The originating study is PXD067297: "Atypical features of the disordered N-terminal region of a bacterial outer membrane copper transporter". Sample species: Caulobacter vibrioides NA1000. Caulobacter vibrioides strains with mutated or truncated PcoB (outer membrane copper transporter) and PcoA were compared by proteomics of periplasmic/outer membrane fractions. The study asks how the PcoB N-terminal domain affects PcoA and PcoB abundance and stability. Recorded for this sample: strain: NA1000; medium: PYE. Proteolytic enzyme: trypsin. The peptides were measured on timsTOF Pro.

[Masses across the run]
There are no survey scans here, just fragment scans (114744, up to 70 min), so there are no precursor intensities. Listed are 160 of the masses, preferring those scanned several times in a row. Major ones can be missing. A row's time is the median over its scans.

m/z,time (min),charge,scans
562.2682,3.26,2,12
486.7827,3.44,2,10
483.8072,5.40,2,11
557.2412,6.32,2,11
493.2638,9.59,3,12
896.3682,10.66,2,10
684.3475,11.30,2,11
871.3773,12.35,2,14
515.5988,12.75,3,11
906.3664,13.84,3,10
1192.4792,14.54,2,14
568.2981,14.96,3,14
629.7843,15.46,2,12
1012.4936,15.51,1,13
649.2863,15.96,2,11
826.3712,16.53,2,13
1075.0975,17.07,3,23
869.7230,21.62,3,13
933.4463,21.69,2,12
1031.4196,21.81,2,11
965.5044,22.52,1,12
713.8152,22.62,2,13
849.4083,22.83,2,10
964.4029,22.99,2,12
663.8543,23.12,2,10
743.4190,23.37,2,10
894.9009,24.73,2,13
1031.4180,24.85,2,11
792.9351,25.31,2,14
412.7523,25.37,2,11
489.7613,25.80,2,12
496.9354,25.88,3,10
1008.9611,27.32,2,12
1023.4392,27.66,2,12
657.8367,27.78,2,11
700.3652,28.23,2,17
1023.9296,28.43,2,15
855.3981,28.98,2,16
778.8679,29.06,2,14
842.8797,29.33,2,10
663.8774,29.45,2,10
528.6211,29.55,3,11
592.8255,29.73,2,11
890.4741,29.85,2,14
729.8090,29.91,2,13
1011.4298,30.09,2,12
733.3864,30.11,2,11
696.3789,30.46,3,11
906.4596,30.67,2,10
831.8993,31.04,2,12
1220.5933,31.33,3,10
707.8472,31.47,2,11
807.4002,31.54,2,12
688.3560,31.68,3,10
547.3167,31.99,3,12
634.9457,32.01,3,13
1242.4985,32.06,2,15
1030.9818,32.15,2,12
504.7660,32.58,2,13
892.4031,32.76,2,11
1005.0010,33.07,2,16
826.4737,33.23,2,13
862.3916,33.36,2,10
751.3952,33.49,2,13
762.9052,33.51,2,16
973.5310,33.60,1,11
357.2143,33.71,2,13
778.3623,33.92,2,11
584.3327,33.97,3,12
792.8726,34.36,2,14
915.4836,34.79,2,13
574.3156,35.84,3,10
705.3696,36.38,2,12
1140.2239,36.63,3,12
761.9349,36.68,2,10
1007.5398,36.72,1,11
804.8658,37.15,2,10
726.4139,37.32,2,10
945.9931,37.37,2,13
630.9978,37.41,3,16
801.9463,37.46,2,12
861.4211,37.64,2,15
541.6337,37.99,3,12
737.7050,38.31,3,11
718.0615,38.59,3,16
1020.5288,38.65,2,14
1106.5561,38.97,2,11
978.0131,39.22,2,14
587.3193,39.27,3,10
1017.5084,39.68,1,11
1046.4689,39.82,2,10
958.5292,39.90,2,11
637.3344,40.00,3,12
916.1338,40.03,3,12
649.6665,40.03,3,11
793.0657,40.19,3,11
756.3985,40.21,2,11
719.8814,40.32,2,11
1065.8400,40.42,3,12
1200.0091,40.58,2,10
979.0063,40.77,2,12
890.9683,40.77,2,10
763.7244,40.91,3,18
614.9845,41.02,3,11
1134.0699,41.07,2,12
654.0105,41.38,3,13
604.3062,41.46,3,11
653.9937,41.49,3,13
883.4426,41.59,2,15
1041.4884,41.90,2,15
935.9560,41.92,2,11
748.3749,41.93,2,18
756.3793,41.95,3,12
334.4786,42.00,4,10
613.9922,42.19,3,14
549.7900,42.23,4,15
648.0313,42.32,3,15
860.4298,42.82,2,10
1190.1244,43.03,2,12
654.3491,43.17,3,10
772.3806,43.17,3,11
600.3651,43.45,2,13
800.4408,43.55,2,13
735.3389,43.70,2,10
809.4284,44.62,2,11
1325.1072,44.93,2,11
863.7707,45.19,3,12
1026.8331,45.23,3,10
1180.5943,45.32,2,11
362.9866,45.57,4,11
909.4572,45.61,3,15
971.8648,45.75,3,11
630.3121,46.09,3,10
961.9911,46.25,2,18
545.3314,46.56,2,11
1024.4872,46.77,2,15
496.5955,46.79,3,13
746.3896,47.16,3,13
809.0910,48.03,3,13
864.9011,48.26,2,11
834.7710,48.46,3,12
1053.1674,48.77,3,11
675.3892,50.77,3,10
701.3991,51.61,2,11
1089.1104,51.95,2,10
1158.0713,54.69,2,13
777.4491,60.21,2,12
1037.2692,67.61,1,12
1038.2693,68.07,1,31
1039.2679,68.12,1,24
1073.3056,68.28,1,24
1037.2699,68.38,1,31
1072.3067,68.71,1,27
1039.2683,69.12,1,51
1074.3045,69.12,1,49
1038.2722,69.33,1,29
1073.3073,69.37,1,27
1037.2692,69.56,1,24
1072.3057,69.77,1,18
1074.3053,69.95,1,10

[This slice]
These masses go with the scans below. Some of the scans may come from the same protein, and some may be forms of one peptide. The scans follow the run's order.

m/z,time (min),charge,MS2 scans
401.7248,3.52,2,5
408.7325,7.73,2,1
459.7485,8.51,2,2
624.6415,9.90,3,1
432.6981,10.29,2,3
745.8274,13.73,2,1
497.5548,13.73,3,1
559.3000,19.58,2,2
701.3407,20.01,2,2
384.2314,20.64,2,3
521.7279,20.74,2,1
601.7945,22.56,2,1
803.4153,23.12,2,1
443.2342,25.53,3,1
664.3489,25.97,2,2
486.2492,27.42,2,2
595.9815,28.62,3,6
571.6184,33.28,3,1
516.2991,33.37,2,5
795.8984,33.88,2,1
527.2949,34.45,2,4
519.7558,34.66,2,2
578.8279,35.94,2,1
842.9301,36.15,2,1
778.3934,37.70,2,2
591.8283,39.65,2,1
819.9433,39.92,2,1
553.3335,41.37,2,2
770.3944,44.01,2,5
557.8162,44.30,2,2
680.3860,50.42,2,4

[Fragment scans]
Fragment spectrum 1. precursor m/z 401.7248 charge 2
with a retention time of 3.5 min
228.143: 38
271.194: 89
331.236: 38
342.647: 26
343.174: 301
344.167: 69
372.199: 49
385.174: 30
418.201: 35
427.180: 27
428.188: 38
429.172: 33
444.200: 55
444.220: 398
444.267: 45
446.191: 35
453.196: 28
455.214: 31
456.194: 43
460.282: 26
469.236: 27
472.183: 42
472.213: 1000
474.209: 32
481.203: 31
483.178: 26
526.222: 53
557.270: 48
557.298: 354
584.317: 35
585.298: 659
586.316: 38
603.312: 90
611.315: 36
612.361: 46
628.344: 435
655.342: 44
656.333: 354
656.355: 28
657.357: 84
Peak labels:
* 331.236 = y3 +LAK
* 460.282 = y4 +E
* 228.143 = b2 +AR
* 343.174 = b3 +D
* 472.213 = b4 +E
* 585.298 = b5 +L
* 656.333 = b6 +A
* 557.298 = y5-H2O
* 444.220 = a4
* 628.344 = a6
Likeliest peptide: ARDELAK (prob. 90%)
Source protein: PspA/IM30 family regulatory protein (CCNA_02447, A0A0H3CC43)

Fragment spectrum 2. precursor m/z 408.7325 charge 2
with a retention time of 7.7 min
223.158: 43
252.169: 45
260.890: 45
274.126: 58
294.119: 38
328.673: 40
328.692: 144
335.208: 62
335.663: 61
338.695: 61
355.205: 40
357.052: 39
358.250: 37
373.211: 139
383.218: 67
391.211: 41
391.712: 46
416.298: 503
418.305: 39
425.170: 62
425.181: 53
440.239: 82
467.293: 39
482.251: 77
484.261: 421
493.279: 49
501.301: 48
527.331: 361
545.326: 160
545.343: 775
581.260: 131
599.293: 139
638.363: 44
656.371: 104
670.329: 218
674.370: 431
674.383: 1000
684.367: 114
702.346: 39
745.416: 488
Peak labels:
* 416.298 = y3 +KLR
* 545.343 = y4 +E
* 674.383 = y5 +E
* 745.416 = y6 +A
* 373.211 = y6(2+)
* 527.331 = y4-H2O
* 656.371 = y5-H2O
* 328.692 = y5-H2O(2+)
Likeliest peptide: AAEEKLR (prob. 95%)
Source protein: PspA/IM30 family regulatory protein (CCNA_02447, A0A0H3CC43)

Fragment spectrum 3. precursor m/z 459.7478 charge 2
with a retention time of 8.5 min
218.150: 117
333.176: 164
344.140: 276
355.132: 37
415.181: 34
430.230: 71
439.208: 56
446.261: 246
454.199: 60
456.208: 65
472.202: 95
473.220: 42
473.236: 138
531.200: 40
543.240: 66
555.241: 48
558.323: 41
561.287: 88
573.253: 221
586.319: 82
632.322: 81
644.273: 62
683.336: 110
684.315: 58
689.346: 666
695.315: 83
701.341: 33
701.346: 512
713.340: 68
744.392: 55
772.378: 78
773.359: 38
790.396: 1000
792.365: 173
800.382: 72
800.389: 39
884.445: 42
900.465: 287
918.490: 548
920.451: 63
Peak labels:
* 218.150 = y2 +AK
* 333.176 = y3 +D
* 446.261 = y4 +L
* 561.287 = y5 +D
* 632.322 = y6 +A
* 689.346 = y7 +G
* 790.396 = y8 +T
* 473.236 = b5
* 586.319 = b6 +L
* 701.346 = b7 +D
* 772.378 = b8 +A
* 456.208 = b5-NH3
* 683.336 = b7-H2O
* 684.315 = b7-NH3
* 558.323 = a6
* 744.392 = a8
* 918.490 = precursor
* 415.181 = int. ADLD
Likeliest peptide: KTGADLDAK (prob. 99%)
Source protein: PspA/IM30 family regulatory protein (CCNA_02447, A0A0H3CC43)

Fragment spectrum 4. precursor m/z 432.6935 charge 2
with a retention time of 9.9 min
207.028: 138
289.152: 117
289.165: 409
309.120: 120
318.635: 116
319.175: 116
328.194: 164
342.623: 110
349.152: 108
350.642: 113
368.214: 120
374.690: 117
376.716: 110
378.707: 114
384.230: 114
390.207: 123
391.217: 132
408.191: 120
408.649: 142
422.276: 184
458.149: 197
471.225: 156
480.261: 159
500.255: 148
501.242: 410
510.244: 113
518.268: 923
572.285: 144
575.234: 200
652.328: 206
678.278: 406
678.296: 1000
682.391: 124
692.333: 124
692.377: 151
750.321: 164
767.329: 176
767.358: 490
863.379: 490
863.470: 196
Peak labels:
* 289.165 = y3 +GGR
* 390.207 = y4 +T
* 518.268 = y5 +Q
* 678.296 = y6 +C[+57.0215]
* 500.255 = y5-H2O
* 501.242 = y5-NH3
* 458.149 = b3-NH3
Likeliest peptide: WC[+57.0215]QTGGR (prob. 98%)
Source protein: Pentapeptide repeat protein (CCNA_02342, A0A0H3CBU5)

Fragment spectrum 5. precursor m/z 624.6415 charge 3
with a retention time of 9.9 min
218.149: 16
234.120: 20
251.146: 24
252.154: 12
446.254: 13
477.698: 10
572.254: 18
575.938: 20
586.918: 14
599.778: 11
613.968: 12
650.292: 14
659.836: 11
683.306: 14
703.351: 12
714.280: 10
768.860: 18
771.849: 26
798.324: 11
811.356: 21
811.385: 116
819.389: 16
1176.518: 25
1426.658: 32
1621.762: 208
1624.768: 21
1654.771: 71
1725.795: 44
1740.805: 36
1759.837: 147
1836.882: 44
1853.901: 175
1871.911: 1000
Against scan 3, the neutral mass is about 953.42 Da heavier. The peaks in common include that scan's y2 and y4. Shifted by that mass: scan 3's b5 to 1426.658 (b13 here), b7 to 1654.771 (b15 here), b8 to 1725.795 (b16 here).
Peak labels:
* 218.149 = y2 +AK
* 446.254 = y4 +LD
* 659.836 = y12(2+)
* 703.351 = y13(2+) +S
* 1621.762 = y15 +SE
* 811.385 = y15(2+)
* 251.146 = b2 +LH
* 234.120 = b4(2+) +SE
* 683.306 = b6 +SE
* 798.324 = b7 +D
* 1426.658 = b13
* 1654.771 = b15 +LD
* 1725.795 = b16 +A
* 1740.805 = y16-H2O
* 819.389 = b15-NH3(2+)
* 1871.911 = precursor
Likeliest peptide: LHSESEDRKTGADLDAK (prob. 99%)
Source protein: PspA/IM30 family regulatory protein (CCNA_02447, A0A0H3CC43)

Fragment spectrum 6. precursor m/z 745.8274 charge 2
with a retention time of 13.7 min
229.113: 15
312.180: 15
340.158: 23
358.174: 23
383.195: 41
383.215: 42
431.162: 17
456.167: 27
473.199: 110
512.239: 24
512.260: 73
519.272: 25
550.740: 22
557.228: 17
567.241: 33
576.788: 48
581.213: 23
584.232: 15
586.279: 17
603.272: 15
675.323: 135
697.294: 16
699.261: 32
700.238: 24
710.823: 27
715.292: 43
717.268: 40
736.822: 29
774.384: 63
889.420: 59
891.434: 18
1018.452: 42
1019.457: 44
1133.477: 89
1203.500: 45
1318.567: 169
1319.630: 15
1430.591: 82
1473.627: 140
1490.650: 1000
Peak labels:
* 312.180 = y2 +HR
* 383.215 = y3 +A
* 512.260 = y4 +E
* 675.323 = y5 +Y
* 774.384 = y6 +V
* 889.420 = y7 +D
* 1018.452 = y8 +E
* 1133.477 = y9 +D
* 567.241 = y9(2+)
* 1318.567 = y11 +NA
* 358.174 = b4
* 473.199 = b5 +D
* 717.268 = b7 +ED
* 340.158 = b4-H2O
* 456.167 = b5-NH3
* 584.232 = b6-H2O
* 699.261 = b7-H2O
* 700.238 = b7-NH3
* 736.822 = precursor-H2O(2+)
* 1490.650 = precursor
* 1019.457 = y8 iso1
Likeliest peptide: ATNADEDVYEAHR (prob. 99%)
Source protein: Aminomethyltransferase family protein (CCNA_00389, A0A0H3C3H4)

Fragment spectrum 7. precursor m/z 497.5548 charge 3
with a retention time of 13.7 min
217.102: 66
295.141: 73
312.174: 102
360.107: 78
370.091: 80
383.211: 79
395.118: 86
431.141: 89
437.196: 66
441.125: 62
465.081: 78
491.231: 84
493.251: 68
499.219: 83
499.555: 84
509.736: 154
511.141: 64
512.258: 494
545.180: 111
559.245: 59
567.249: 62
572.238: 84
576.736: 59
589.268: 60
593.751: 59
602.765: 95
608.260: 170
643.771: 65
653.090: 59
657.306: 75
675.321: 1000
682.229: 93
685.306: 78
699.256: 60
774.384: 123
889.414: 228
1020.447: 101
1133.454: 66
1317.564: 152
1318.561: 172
Same neutral mass as scan 6, in a different charge state and at about the same time. Shared peaks include that scan's y2, y3, y4, y5, y6, y7, y9(2+) and y11.
Peak labels:
* 312.174 = y2 +HR
* 383.211 = y3 +A
* 512.258 = y4 +E
* 675.321 = y5 +Y
* 774.384 = y6 +V
* 889.414 = y7 +D
* 509.736 = y8(2+) +E
* 567.249 = y9(2+) +D
* 602.765 = y10(2+) +A
* 1318.561 = y11 +N
* 657.306 = y5-H2O
* 593.751 = y10-H2O(2+)
* 699.256 = b7-H2O
* 431.141 = int. ADED
Likeliest peptide: ATNADEDVYEAHR (prob. 99%)
Source protein: Aminomethyltransferase family protein (CCNA_00389, A0A0H3C3H4)

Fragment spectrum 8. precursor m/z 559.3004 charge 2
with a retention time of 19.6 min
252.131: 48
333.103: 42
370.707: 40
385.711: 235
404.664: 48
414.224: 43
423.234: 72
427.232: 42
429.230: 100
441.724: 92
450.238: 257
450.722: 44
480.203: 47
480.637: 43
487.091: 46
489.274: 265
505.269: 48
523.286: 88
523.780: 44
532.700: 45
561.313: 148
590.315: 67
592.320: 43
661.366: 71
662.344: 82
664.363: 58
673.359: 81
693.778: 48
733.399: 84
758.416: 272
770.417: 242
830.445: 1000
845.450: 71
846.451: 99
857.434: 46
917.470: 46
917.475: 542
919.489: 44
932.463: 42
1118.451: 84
Peak labels: no assignments
Likeliest peptide: unknown

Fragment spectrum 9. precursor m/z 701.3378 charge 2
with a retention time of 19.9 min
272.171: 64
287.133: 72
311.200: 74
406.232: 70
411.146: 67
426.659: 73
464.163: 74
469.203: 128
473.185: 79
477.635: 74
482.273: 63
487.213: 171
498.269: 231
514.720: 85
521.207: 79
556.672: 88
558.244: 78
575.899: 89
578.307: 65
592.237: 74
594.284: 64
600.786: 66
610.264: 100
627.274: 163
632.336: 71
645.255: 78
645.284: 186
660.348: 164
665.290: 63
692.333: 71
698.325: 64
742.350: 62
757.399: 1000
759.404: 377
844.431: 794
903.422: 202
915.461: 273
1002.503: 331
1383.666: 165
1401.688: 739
Peak labels:
* 660.348 = y6
* 757.399 = y7 +P
* 844.431 = y8 +S
* 915.461 = y9 +A
* 1002.503 = y10 +S
* 487.213 = b5
* 558.244 = b6 +A
* 645.284 = b7 +S
* 469.203 = b5-H2O
* 627.274 = b7-H2O
* 692.333 = precursor-H2O(2+)
* 287.133 = int. AQS
Likeliest peptide: AEAQSASPPPSFGR (prob. 90%)
Source protein: Uncharacterized protein (CCNA_03976, A0A0H3IZK0)

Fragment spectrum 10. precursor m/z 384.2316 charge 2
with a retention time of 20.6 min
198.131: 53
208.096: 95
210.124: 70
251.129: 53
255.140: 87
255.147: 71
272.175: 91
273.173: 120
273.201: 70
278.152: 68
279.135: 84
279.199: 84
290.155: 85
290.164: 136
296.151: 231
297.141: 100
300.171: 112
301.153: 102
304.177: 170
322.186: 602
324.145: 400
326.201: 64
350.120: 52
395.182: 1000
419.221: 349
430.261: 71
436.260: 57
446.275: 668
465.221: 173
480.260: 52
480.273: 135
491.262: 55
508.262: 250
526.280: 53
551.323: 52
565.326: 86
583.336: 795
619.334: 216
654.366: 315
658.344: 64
Peak labels:
* 446.275 = y4
* 583.336 = y5 +H
* 654.366 = y6 +A
* 322.186 = b3 +LAH
* 565.326 = y5-H2O
* 304.177 = b3-H2O
Likeliest peptide: LAHLASR (prob. 85%)
Source protein: a variant or close relative of Aminomethyltransferase family protein (CCNA_00389, A0A0H3C3H4)

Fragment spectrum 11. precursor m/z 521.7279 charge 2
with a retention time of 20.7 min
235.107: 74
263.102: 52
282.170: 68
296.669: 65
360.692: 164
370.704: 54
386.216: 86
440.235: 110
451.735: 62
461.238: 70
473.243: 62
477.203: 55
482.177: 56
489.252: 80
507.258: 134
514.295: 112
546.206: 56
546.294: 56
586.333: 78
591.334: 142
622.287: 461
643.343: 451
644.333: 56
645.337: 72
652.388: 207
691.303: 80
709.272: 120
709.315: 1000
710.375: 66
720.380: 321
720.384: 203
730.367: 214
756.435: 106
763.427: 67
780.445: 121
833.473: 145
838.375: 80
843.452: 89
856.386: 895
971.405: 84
Peak labels:
* 507.258 = y4
* 622.287 = y5 +D
* 709.315 = y6 +S
* 856.386 = y7 +F
* 971.405 = y8 +D
* 489.252 = y4-H2O
* 691.303 = y6-H2O
* 838.375 = y7-H2O
* 477.203 = y8-H2O(2+)
* 235.107 = int. FS
* 263.102 = int. DF
Likeliest peptide: ADFSDC[+57.0215]SLK (prob. 99%)
Source protein: Pentapeptide repeat protein (CCNA_02342, A0A0H3CBU5)
Likely co-fragmented peptide: LSRPHELSPELER (3+), giving b5 591.334, y5 643.343, b6 720.380, y6 730.367, y7 843.452

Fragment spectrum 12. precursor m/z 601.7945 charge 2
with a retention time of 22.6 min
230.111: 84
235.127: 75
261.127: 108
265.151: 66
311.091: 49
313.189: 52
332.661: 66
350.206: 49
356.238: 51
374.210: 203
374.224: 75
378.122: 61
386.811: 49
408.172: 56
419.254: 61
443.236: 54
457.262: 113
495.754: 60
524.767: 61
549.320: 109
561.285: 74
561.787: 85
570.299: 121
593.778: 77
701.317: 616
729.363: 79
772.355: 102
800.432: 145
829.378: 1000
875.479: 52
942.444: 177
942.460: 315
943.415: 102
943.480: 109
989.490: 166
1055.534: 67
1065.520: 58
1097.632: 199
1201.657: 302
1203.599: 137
Peak labels:
* 701.317 = y6
* 772.355 = y7 +A
* 829.378 = y8 +G
* 942.460 = y9 +L
* 1055.534 = y10 +L
* 261.127 = b2 +M[+15.9949]L
* 374.210 = b3 +L
Likeliest peptide: M[+15.9949]LLGAPNDAER (prob. 99%)
Source protein: Cytochrome c (CCNA_01704, A0A0H3CA31)

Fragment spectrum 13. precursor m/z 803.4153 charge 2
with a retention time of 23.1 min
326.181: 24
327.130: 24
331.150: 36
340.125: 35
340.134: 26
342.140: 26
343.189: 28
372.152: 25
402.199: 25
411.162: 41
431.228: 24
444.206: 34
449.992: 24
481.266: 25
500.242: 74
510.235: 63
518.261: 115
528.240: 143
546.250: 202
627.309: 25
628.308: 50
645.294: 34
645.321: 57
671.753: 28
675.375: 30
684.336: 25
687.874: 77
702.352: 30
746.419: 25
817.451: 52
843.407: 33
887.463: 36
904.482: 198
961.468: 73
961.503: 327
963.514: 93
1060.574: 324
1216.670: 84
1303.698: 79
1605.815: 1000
Peak labels:
* 675.375 = y5
* 746.419 = y6 +A
* 817.451 = y7 +A
* 904.482 = y8 +S
* 961.503 = y9 +G
* 481.266 = y9(2+)
* 1060.574 = y10 +V
* 1216.670 = y12 +GV
* 1303.698 = y13 +S
* 687.874 = y14(2+) +A
* 546.250 = b7
* 645.321 = b8 +V
* 702.352 = b9 +G
* 887.463 = y8-NH3
* 372.152 = b5-H2O
* 528.240 = b7-H2O
* 627.309 = b8-H2O
* 684.336 = b9-H2O
* 518.261 = a7
* 1605.815 = precursor
Likeliest peptide: SGSASGVVGSAADSLK[+57.0215]R (prob. 65%)
Source protein: PspA/IM30 family regulatory protein (CCNA_02447, A0A0H3CC43), if the peptide is right

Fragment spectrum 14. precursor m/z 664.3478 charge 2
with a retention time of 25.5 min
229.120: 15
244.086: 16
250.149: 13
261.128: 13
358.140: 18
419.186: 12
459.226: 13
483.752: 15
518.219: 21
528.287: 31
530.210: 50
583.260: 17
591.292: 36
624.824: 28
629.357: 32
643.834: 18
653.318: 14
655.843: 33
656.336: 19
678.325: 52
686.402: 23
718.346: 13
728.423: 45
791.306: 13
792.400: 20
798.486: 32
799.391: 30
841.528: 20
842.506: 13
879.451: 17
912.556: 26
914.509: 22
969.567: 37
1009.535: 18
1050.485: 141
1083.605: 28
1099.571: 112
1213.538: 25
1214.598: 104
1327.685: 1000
Peak labels:
* 798.486 = y7
* 1099.571 = y10 +GED
* 1214.598 = y11 +D
* 229.120 = b2 +LD
* 530.210 = b5 +GED
* 799.391 = b7 +LR
* 1009.535 = b9 +PL
* 591.292 = b11(2+) +GD
* 655.843 = precursor-NH3(2+)
* 1327.685 = precursor
Likeliest peptide: LDGEDLRPLGDK (prob. 99%)
Source protein: Pentapeptide repeat protein (CCNA_02342, A0A0H3CBU5)

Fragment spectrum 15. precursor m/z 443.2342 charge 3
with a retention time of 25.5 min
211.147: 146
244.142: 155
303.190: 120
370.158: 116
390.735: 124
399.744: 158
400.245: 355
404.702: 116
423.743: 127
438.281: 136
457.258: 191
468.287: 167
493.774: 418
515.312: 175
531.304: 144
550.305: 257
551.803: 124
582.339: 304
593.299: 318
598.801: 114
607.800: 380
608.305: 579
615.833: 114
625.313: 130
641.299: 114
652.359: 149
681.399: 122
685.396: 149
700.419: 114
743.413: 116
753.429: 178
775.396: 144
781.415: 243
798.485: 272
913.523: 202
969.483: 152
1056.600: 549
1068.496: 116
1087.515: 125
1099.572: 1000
Peak labels:
* 685.396 = y6
* 798.485 = y7 +L
* 399.744 = y7(2+)
* 457.258 = y8(2+) +D
* 1099.572 = y10 +GE
* 607.800 = y11(2+) +D
* 390.735 = y7-H2O(2+)
* 598.801 = y11-H2O(2+)
Likeliest peptide: LDGEDLRPLGDK (prob. 90%)
Source protein: Pentapeptide repeat protein (CCNA_02342, A0A0H3CBU5)

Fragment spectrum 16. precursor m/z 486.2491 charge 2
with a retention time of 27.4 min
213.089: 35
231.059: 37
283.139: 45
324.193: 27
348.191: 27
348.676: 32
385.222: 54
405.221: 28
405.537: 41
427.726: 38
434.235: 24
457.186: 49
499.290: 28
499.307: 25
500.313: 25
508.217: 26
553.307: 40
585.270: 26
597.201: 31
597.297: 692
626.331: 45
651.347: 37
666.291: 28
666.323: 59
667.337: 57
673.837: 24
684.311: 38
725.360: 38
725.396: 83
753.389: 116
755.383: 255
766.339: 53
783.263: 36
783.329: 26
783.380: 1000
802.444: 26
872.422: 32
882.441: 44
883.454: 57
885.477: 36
Peak labels:
* 872.422 = y7
* 385.222 = b3 +VER
* 597.297 = b5 +PD
* 783.380 = b6 +W
* 882.441 = b7 +V
* 766.339 = b6-NH3
* 755.383 = a6
Likeliest peptide: VERPDWVA (prob. 98%)
Source protein: Aminomethyltransferase family protein (CCNA_00389, A0A0H3C3H4)

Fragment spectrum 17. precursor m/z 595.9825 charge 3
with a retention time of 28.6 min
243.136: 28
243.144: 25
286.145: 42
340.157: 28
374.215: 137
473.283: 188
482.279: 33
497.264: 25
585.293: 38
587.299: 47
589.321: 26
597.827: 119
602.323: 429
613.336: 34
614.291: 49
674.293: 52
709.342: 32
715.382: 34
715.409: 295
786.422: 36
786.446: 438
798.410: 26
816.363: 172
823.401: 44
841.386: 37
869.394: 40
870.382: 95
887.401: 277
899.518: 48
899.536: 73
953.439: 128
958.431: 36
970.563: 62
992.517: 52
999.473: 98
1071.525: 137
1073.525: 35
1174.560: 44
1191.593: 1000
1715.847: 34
Peak labels:
* 374.215 = y3 +AQR
* 473.283 = y4 +V
* 602.323 = y5 +E
* 715.409 = y6 +L
* 786.446 = y7 +A
* 899.536 = y8 +L
* 970.563 = y9 +A
* 816.363 = b8
* 887.401 = b9 +A
* 1071.525 = b11 +LA
* 585.293 = y5-NH3
* 869.394 = b9-H2O
* 870.382 = b9-NH3
* 243.144 = int. NK
Likeliest peptide: AAMNKGDQALALEVAQR (prob. 90%)
Source protein: PspA/IM30 family regulatory protein (CCNA_02447, A0A0H3CC43)

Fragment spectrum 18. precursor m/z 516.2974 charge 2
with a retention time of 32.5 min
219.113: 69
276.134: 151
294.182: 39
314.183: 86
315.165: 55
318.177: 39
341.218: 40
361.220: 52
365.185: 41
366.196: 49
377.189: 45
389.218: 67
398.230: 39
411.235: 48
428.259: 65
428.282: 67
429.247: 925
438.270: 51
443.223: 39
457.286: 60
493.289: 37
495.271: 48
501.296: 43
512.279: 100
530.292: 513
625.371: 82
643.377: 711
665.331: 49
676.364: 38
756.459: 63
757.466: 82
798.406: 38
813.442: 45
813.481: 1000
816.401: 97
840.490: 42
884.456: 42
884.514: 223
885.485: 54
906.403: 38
Peak labels:
* 429.247 = y4
* 530.292 = y5 +T
* 643.377 = y6 +L
* 756.459 = y7 +L
* 813.481 = y8 +G
* 884.514 = y9 +A
* 219.113 = b2 +FA
* 276.134 = b3 +G
* 389.218 = b4 +L
* 885.485 = b9
* 314.183 = y3-H2O
* 315.165 = y3-NH3
* 411.235 = y4-H2O
* 512.279 = y5-H2O
* 625.371 = y6-H2O
Likeliest peptide: FAGLLTPQGK (prob. 99%)
Source protein: Aminomethyltransferase family protein (CCNA_00389, A0A0H3C3H4)

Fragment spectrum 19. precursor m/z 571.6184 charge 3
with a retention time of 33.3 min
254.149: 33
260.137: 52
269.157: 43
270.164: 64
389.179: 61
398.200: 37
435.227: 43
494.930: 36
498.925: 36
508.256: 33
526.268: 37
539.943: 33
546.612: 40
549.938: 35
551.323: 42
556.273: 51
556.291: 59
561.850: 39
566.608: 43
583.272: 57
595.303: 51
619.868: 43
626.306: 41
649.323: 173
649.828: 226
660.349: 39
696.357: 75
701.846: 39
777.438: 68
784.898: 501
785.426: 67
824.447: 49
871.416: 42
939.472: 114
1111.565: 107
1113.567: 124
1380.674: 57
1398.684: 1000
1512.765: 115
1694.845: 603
Peak labels:
* 583.272 = y5
* 696.357 = y6 +L
* 824.447 = y7 +K
* 939.472 = y8 +D
* 1111.565 = y10 +TA
* 556.291 = y10(2+)
* 649.323 = y11(2+) +W
* 1398.684 = y12 +T
* 784.898 = y14(2+) +GI
* 1380.674 = y12-H2O
* 398.200 = b5-H2O
* 1113.567 = b11-NH3
* 649.828 = b13-H2O(2+)
* 389.179 = int. TWT
Likeliest peptide: GSGITWTADKLDAYSK (prob. 99%)
Source protein: Cytochrome c (CCNA_01704, A0A0H3CA31)

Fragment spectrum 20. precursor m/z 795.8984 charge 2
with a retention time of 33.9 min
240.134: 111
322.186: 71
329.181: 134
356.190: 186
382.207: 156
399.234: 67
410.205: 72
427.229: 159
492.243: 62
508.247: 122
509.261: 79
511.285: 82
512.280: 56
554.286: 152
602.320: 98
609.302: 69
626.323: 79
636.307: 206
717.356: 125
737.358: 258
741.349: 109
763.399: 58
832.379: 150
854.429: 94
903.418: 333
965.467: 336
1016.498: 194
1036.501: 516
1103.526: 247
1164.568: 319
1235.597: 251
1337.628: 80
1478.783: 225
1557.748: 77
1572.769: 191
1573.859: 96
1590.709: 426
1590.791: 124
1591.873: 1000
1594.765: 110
Peak labels:
* 322.186 = y2 +FR
* 508.247 = y4 +AD
* 636.307 = y5 +Q
* 737.358 = y6 +T
* 965.467 = y8 +DL
* 1036.501 = y9 +A
* 1164.568 = y10 +Q
* 1235.597 = y11 +A
* 356.190 = b4
* 427.229 = b5 +A
* 626.323 = b7 +QA
* 741.349 = b8 +D
* 854.429 = b9 +L
* 410.205 = b5-NH3
* 609.302 = b7-NH3
* 399.234 = a5
Likeliest peptide: GANLAQADLTQADFR (prob. 99%)
Source protein: Pentapeptide repeat protein (CCNA_02342, A0A0H3CBU5)

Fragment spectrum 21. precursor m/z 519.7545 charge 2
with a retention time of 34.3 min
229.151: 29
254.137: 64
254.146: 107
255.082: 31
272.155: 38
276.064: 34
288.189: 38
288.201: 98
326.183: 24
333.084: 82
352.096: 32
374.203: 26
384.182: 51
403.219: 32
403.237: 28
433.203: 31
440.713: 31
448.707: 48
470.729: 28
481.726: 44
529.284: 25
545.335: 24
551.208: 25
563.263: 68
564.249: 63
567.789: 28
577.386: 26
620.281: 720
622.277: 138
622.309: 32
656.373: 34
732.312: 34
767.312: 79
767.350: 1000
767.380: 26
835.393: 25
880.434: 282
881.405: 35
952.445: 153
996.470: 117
Peak labels:
* 288.201 = y2 +LR
* 403.237 = y3 +D
* 563.263 = y4 +C[+57.0215]
* 620.281 = y5 +G
* 767.350 = y6 +F
* 384.182 = y6(2+)
* 880.434 = y7 +L
* 440.713 = y7(2+)
* 272.155 = b3 +ASL
* 254.146 = b3-H2O
* 276.064 = int. C[+57.0215]D
* 333.084 = int. GC[+57.0215]D
Likeliest peptide: ASLFGC[+57.0215]DLR (prob. 99%)
Source protein: Pentapeptide repeat protein (CCNA_02342, A0A0H3CBU5)

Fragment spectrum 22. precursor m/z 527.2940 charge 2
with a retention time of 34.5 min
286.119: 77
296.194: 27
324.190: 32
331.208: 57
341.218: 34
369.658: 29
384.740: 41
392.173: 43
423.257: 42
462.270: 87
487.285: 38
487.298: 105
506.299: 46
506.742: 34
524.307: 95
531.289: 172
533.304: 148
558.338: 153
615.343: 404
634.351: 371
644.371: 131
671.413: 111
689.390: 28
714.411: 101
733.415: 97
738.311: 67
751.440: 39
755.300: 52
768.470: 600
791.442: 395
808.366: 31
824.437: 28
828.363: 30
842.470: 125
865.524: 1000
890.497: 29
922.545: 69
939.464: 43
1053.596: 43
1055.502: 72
Peak labels:
* 331.208 = y3 +VGR
* 487.298 = y5 +GV
* 558.338 = y6 +A
* 671.413 = y7 +L
* 768.470 = y8 +P
* 384.740 = y8(2+)
* 865.524 = y9 +P
* 922.545 = y10 +G
* 286.119 = b3 +MGP
* 751.440 = y8-NH3
Likeliest peptide: MGPPLAGVVGR (prob. 99%)
Source protein: Cytochrome c (CCNA_01704, A0A0H3CA31)
Likely co-fragmented peptide: VLQVPTLER (2+), giving b3 341.218, y5 615.343, y6 714.411, y7 842.470

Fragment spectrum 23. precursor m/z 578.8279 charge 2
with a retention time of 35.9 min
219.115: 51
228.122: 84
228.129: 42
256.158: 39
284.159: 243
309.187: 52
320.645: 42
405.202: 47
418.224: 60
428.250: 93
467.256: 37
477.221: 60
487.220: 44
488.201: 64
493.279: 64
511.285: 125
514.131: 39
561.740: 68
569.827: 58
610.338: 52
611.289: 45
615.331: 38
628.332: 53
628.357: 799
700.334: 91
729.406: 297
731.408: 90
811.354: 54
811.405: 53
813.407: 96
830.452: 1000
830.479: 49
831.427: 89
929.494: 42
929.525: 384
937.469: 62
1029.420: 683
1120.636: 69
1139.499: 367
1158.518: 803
Peak labels:
* 418.224 = y3 +GWR
* 628.357 = y5 +PI
* 729.406 = y6 +T
* 830.452 = y7 +T
* 929.525 = y8 +V
* 428.250 = b5
* 511.285 = b6-H2O
* 569.827 = precursor-H2O(2+)
Likeliest peptide: AGVVTTPIGWR (prob. 99%)
Source protein: 3-methylmercaptopropionyl-CoA ligase (CCNA_01017, A0A0H3C6Y6)

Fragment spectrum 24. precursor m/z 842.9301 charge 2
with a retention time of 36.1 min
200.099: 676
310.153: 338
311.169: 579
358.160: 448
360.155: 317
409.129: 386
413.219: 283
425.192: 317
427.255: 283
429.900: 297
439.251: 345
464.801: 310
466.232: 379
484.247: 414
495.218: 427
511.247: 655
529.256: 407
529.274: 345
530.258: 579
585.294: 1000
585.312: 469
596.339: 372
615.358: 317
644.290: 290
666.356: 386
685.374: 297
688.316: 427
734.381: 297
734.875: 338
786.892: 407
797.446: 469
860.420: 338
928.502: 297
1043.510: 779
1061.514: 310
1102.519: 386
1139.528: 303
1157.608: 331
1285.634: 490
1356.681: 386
Peak labels:
* 484.247 = y4
* 585.294 = y5 +T
* 797.446 = y7 +IV
* 1043.510 = y9 +DM
* 1285.634 = y11 +EL
* 1356.681 = y12 +A
* 529.256 = b5
* 466.232 = y4-H2O
* 666.356 = y6-H2O
* 311.169 = b3-H2O
* 511.247 = b5-H2O
* 358.160 = int. ELD
* 360.155 = int. LDM
Likeliest peptide: LSQAELDMIVTAHEK (prob. 99%)
Source protein: Pentapeptide repeat protein (CCNA_02342, A0A0H3CBU5)

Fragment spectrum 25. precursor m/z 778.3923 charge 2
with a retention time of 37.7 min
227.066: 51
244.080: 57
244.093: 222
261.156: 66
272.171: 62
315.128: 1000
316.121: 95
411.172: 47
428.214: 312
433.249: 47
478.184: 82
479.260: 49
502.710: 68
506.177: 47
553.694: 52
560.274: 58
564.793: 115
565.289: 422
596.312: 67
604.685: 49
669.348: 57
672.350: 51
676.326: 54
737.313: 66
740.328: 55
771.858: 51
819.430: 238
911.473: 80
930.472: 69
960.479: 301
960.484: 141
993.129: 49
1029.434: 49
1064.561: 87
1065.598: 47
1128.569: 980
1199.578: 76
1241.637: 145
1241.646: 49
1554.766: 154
Peak labels:
* 960.484 = y8
* 1128.569 = y10 +PA
* 564.793 = y10(2+)
* 1241.646 = y11 +L
* 244.093 = b2 +NE
* 315.128 = b3 +A
* 428.214 = b4 +L
* 596.312 = b6 +PA
* 227.066 = b2-NH3
* 676.326 = b7-NH3
Likeliest peptide: NEALPAPM[+15.9949]LAIEDR (prob. 90%)
Source protein: PspA/IM30 family regulatory protein (CCNA_02447, A0A0H3CC43)

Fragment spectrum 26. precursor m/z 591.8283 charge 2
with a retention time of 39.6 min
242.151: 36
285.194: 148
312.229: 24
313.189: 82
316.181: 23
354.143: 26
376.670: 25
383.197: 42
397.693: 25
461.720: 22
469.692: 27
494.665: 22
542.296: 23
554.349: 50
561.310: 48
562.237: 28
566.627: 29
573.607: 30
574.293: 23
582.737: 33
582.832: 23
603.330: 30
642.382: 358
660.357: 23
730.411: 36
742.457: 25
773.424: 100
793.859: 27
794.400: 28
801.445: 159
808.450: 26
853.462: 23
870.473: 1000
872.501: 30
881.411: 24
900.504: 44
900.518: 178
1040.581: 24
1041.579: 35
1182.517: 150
Peak labels:
* 642.382 = y6
* 773.424 = y7 +M
* 870.473 = y8 +P
* 1040.581 = y10 +GL
* 313.189 = b4
* 285.194 = a4
* 582.832 = precursor-H2O(2+)
* 242.151 = int. AGL
Likeliest peptide: AAGLPMPGVELK (prob. 90%)
Source protein: 3-methylmercaptopropionyl-CoA ligase (CCNA_01017, A0A0H3C6Y6)

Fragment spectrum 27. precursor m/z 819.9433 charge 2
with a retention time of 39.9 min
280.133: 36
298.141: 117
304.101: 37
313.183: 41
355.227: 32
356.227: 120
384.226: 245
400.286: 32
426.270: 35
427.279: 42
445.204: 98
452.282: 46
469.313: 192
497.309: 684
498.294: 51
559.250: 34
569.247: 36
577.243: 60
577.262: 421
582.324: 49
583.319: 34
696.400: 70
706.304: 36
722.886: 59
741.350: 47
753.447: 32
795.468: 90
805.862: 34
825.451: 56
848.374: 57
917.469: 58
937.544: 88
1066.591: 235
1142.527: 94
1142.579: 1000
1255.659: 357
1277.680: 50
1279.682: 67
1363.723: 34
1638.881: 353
Peak labels:
* 917.469 = y9
* 1142.579 = y12 +PGA
* 1255.659 = y13 +L
* 384.226 = b5
* 497.309 = b6 +L
* 356.227 = a5
* 469.313 = a6
* 1638.881 = precursor
Likeliest peptide: AAAGILPGASGAEDVLAR (prob. 55%)
Source protein: PspA/IM30 family regulatory protein (CCNA_02447, A0A0H3CC43), if the peptide is right

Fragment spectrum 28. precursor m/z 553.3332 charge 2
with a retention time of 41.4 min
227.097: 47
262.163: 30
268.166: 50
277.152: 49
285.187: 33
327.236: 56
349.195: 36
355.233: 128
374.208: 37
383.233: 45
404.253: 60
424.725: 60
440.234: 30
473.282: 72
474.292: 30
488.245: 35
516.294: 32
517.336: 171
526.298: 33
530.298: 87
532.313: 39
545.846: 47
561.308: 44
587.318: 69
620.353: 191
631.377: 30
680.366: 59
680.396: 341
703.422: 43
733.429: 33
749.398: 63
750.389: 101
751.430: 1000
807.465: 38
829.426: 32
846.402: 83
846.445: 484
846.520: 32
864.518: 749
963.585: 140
Peak labels:
* 404.253 = y4
* 517.336 = y5 +L
* 680.396 = y6 +Y
* 751.430 = y7 +A
* 864.518 = y8 +I
* 963.585 = y9 +V
* 355.233 = b4
* 733.429 = y7-H2O
* 327.236 = a4
* 277.152 = int. YL
Likeliest peptide: AAVIAYLASVK (prob. 99%)
Source protein: Cytochrome c (CCNA_01704, A0A0H3CA31)

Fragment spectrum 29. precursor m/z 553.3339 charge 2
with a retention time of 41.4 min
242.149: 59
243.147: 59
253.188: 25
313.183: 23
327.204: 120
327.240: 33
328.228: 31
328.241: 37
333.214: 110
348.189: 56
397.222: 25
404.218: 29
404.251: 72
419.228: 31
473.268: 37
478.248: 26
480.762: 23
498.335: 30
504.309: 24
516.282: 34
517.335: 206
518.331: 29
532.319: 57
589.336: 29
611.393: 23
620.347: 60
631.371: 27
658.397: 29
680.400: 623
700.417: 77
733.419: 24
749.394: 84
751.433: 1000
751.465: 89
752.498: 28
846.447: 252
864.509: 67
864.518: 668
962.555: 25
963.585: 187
The same precursor as scan 28 and at about the same time. The peaks in common include that scan's y4, y5, y6, y7, y8 and y9.
Peak labels:
* 333.214 = y3 +SVK
* 404.251 = y4 +A
* 517.335 = y5 +L
* 680.400 = y6 +Y
* 751.433 = y7 +A
* 864.518 = y8 +I
* 963.585 = y9 +V
* 242.149 = b3 +AAV
* 589.336 = b6 +IAY
* 733.419 = y7-H2O
* 348.189 = int. IAY
* 419.228 = int. AYLA
Likeliest peptide: AAVIAYLASVK (prob. 99%)
Source protein: Cytochrome c (CCNA_01704, A0A0H3CA31)

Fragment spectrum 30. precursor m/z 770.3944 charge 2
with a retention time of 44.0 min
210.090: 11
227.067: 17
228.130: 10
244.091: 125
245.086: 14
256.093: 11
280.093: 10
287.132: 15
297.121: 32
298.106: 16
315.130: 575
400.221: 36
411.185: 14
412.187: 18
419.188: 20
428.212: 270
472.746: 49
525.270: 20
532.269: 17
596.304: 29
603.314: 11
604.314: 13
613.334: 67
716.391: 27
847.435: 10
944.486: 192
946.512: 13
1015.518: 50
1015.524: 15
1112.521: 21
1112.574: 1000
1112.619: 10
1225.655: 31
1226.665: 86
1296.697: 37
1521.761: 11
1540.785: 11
Relative to scan 25, the neutral mass is about 16.00 Da lighter. The peaks in common include scan 25's b2, b3, b4 and b6. Moved by the same mass: that scan's y8 to 944.486, y10 to 1112.574, y11 to 1225.655.
Peak labels:
* 419.188 = y3 +EDR
* 532.269 = y4 +I
* 603.314 = y5 +A
* 716.391 = y6 +L
* 847.435 = y7 +M
* 944.486 = y8 +P
* 472.746 = y8(2+)
* 1015.524 = y9 +A
* 1112.574 = y10 +P
* 1225.655 = y11 +L
* 613.334 = y11(2+)
* 1296.697 = y12 +A
* 244.091 = b2 +NE
* 315.130 = b3 +A
* 428.212 = b4 +L
* 525.270 = b5 +P
* 596.304 = b6 +A
* 227.067 = b2-NH3
* 297.121 = b3-H2O
* 298.106 = b3-NH3
* 411.185 = b4-NH3
* 287.132 = a3
* 400.221 = a4
Likeliest peptide: NEALPAPMLAIEDR (prob. 99%)
Source protein: PspA/IM30 family regulatory protein (CCNA_02447, A0A0H3CC43)

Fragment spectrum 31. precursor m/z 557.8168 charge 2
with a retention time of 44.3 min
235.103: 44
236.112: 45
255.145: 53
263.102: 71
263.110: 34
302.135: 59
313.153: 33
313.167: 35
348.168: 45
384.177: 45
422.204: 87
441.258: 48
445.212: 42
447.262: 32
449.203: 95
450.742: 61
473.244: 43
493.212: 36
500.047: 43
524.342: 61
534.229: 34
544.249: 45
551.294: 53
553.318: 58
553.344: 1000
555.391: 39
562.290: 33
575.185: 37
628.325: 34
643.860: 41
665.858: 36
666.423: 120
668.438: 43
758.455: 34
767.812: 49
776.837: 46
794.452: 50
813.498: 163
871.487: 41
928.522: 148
Peak labels:
* 553.344 = y5
* 666.423 = y6 +I
* 813.498 = y7 +F
* 928.522 = y8 +D
* 302.135 = b3 +SVD
* 449.203 = b4 +F
* 562.290 = b5 +I
* 255.145 = y2-NH3
* 263.102 = int. DF
Likeliest peptide: SVDFIPALPR (prob. 90%)
Source protein: 3-methylmercaptopropionyl-CoA ligase (CCNA_01017, A0A0H3C6Y6)

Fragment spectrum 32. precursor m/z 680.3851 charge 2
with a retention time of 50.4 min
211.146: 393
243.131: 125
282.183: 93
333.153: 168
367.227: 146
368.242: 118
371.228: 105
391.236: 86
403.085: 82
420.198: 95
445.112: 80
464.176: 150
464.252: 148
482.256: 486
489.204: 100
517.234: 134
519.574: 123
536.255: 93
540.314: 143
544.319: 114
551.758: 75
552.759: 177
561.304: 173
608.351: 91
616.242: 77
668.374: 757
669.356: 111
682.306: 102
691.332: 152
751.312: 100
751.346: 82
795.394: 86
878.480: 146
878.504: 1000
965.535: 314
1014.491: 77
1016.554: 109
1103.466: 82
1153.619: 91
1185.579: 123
Peak labels:
* 668.374 = y6
* 391.236 = y7(2+) +L
* 878.504 = y8 +P
* 965.535 = y9 +S
* 482.256 = b5
* 464.252 = b5-H2O
* 561.304 = b6-H2O
* 371.228 = int. AVLS
Likeliest peptide: [-17.0265]-QAVLSPLPLGPER (prob. 90%)
Source protein: Pentapeptide repeat protein (CCNA_02342, A0A0H3CBU5)

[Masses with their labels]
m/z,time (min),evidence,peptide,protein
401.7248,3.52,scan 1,ARDELAK,PspA/IM30 family regulatory protein (A0A0H3CC43)
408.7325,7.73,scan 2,AAEEKLR,PspA/IM30 family regulatory protein (A0A0H3CC43)
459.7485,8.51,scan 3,KTGADLDAK,PspA/IM30 family regulatory protein (A0A0H3CC43)
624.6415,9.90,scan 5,LHSESEDRKTGADLDAK,PspA/IM30 family regulatory protein (A0A0H3CC43)
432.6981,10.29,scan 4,WC[+57.0215]QTGGR,Pentapeptide repeat protein (A0A0H3CBU5)
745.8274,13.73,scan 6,ATNADEDVYEAHR,Aminomethyltransferase family protein (A0A0H3C3H4)
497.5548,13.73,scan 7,ATNADEDVYEAHR,Aminomethyltransferase family protein (A0A0H3C3H4)
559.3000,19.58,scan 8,unknown,-
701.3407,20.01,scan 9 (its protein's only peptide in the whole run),AEAQSASPPPSFGR,Uncharacterized protein (A0A0H3IZK0) (rests on one peptide)
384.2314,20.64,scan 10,LAHLASR,a variant or close relative of Aminomethyltransferase family protein (A0A0H3C3H4)
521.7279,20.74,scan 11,ADFSDC[+57.0215]SLK,Pentapeptide repeat protein (A0A0H3CBU5)
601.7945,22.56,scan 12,M[+15.9949]LLGAPNDAER,Cytochrome c (A0A0H3CA31)
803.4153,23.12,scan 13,SGSASGVVGSAADSLK[+57.0215]R (uncertain),"PspA/IM30 family regulatory protein (A0A0H3CC43), if the peptide is right"
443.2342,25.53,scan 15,LDGEDLRPLGDK,Pentapeptide repeat protein (A0A0H3CBU5)
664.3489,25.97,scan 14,LDGEDLRPLGDK,Pentapeptide repeat protein (A0A0H3CBU5)
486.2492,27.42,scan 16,VERPDWVA,Aminomethyltransferase family protein (A0A0H3C3H4)
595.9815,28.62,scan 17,AAMNKGDQALALEVAQR,PspA/IM30 family regulatory protein (A0A0H3CC43)
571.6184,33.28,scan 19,GSGITWTADKLDAYSK,Cytochrome c (A0A0H3CA31)
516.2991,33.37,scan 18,FAGLLTPQGK,Aminomethyltransferase family protein (A0A0H3C3H4)
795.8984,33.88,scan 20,GANLAQADLTQADFR,Pentapeptide repeat protein (A0A0H3CBU5)
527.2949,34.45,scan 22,MGPPLAGVVGR,Cytochrome c (A0A0H3CA31)
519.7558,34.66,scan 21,ASLFGC[+57.0215]DLR,Pentapeptide repeat protein (A0A0H3CBU5)
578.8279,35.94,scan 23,AGVVTTPIGWR,3-methylmercaptopropionyl-CoA ligase (A0A0H3C6Y6)
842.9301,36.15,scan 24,LSQAELDMIVTAHEK,Pentapeptide repeat protein (A0A0H3CBU5)
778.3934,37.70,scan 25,NEALPAPM[+15.9949]LAIEDR,PspA/IM30 family regulatory protein (A0A0H3CC43)
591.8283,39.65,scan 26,AAGLPMPGVELK,3-methylmercaptopropionyl-CoA ligase (A0A0H3C6Y6)
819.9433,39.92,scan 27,AAAGILPGASGAEDVLAR (uncertain),"PspA/IM30 family regulatory protein (A0A0H3CC43), if the peptide is right"
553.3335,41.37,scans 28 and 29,AAVIAYLASVK,Cytochrome c (A0A0H3CA31)
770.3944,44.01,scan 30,NEALPAPMLAIEDR,PspA/IM30 family regulatory protein (A0A0H3CC43)
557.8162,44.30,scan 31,SVDFIPALPR,3-methylmercaptopropionyl-CoA ligase (A0A0H3C6Y6)
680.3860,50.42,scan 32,[-17.0265]-QAVLSPLPLGPER,Pentapeptide repeat protein (A0A0H3CBU5)

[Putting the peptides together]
- Scans 1, 2, 3, 5, 17, 25 and 30: 6 peptides of PspA/IM30 family regulatory protein (CCNA_02447, A0A0H3CC43). These scans cover residues 45-51, 79-95, 115-121, 188-204 and 229-242 of its 252 residues. Scans 13 and 27 may belong here too.
- Scans 4, 11, 14, 15, 20, 21, 24 and 32: 7 peptides of Pentapeptide repeat protein (CCNA_02342, A0A0H3CBU5). These scans cover residues 13-27, 78-86, 107-121, 169-177, 259-265, 272-283 and 346-358 of its 421 residues.
- Scans 6, 7, 10, 16 and 18: 4 peptides of Aminomethyltransferase family protein (CCNA_00389, A0A0H3C3H4) or of its close relatives.
- Scans 12, 19, 22, 28 and 29: 4 peptides of Cytochrome c (CCNA_01704, A0A0H3CA31). These scans cover residues 46-56, 72-87 and 98-119 of its 120 residues.
- Scans 23, 26 and 31: 3 peptides of 3-methylmercaptopropionyl-CoA ligase (CCNA_01017, A0A0H3C6Y6). These scans cover residues 84-94, 345-356 and 497-506 of its 530 residues.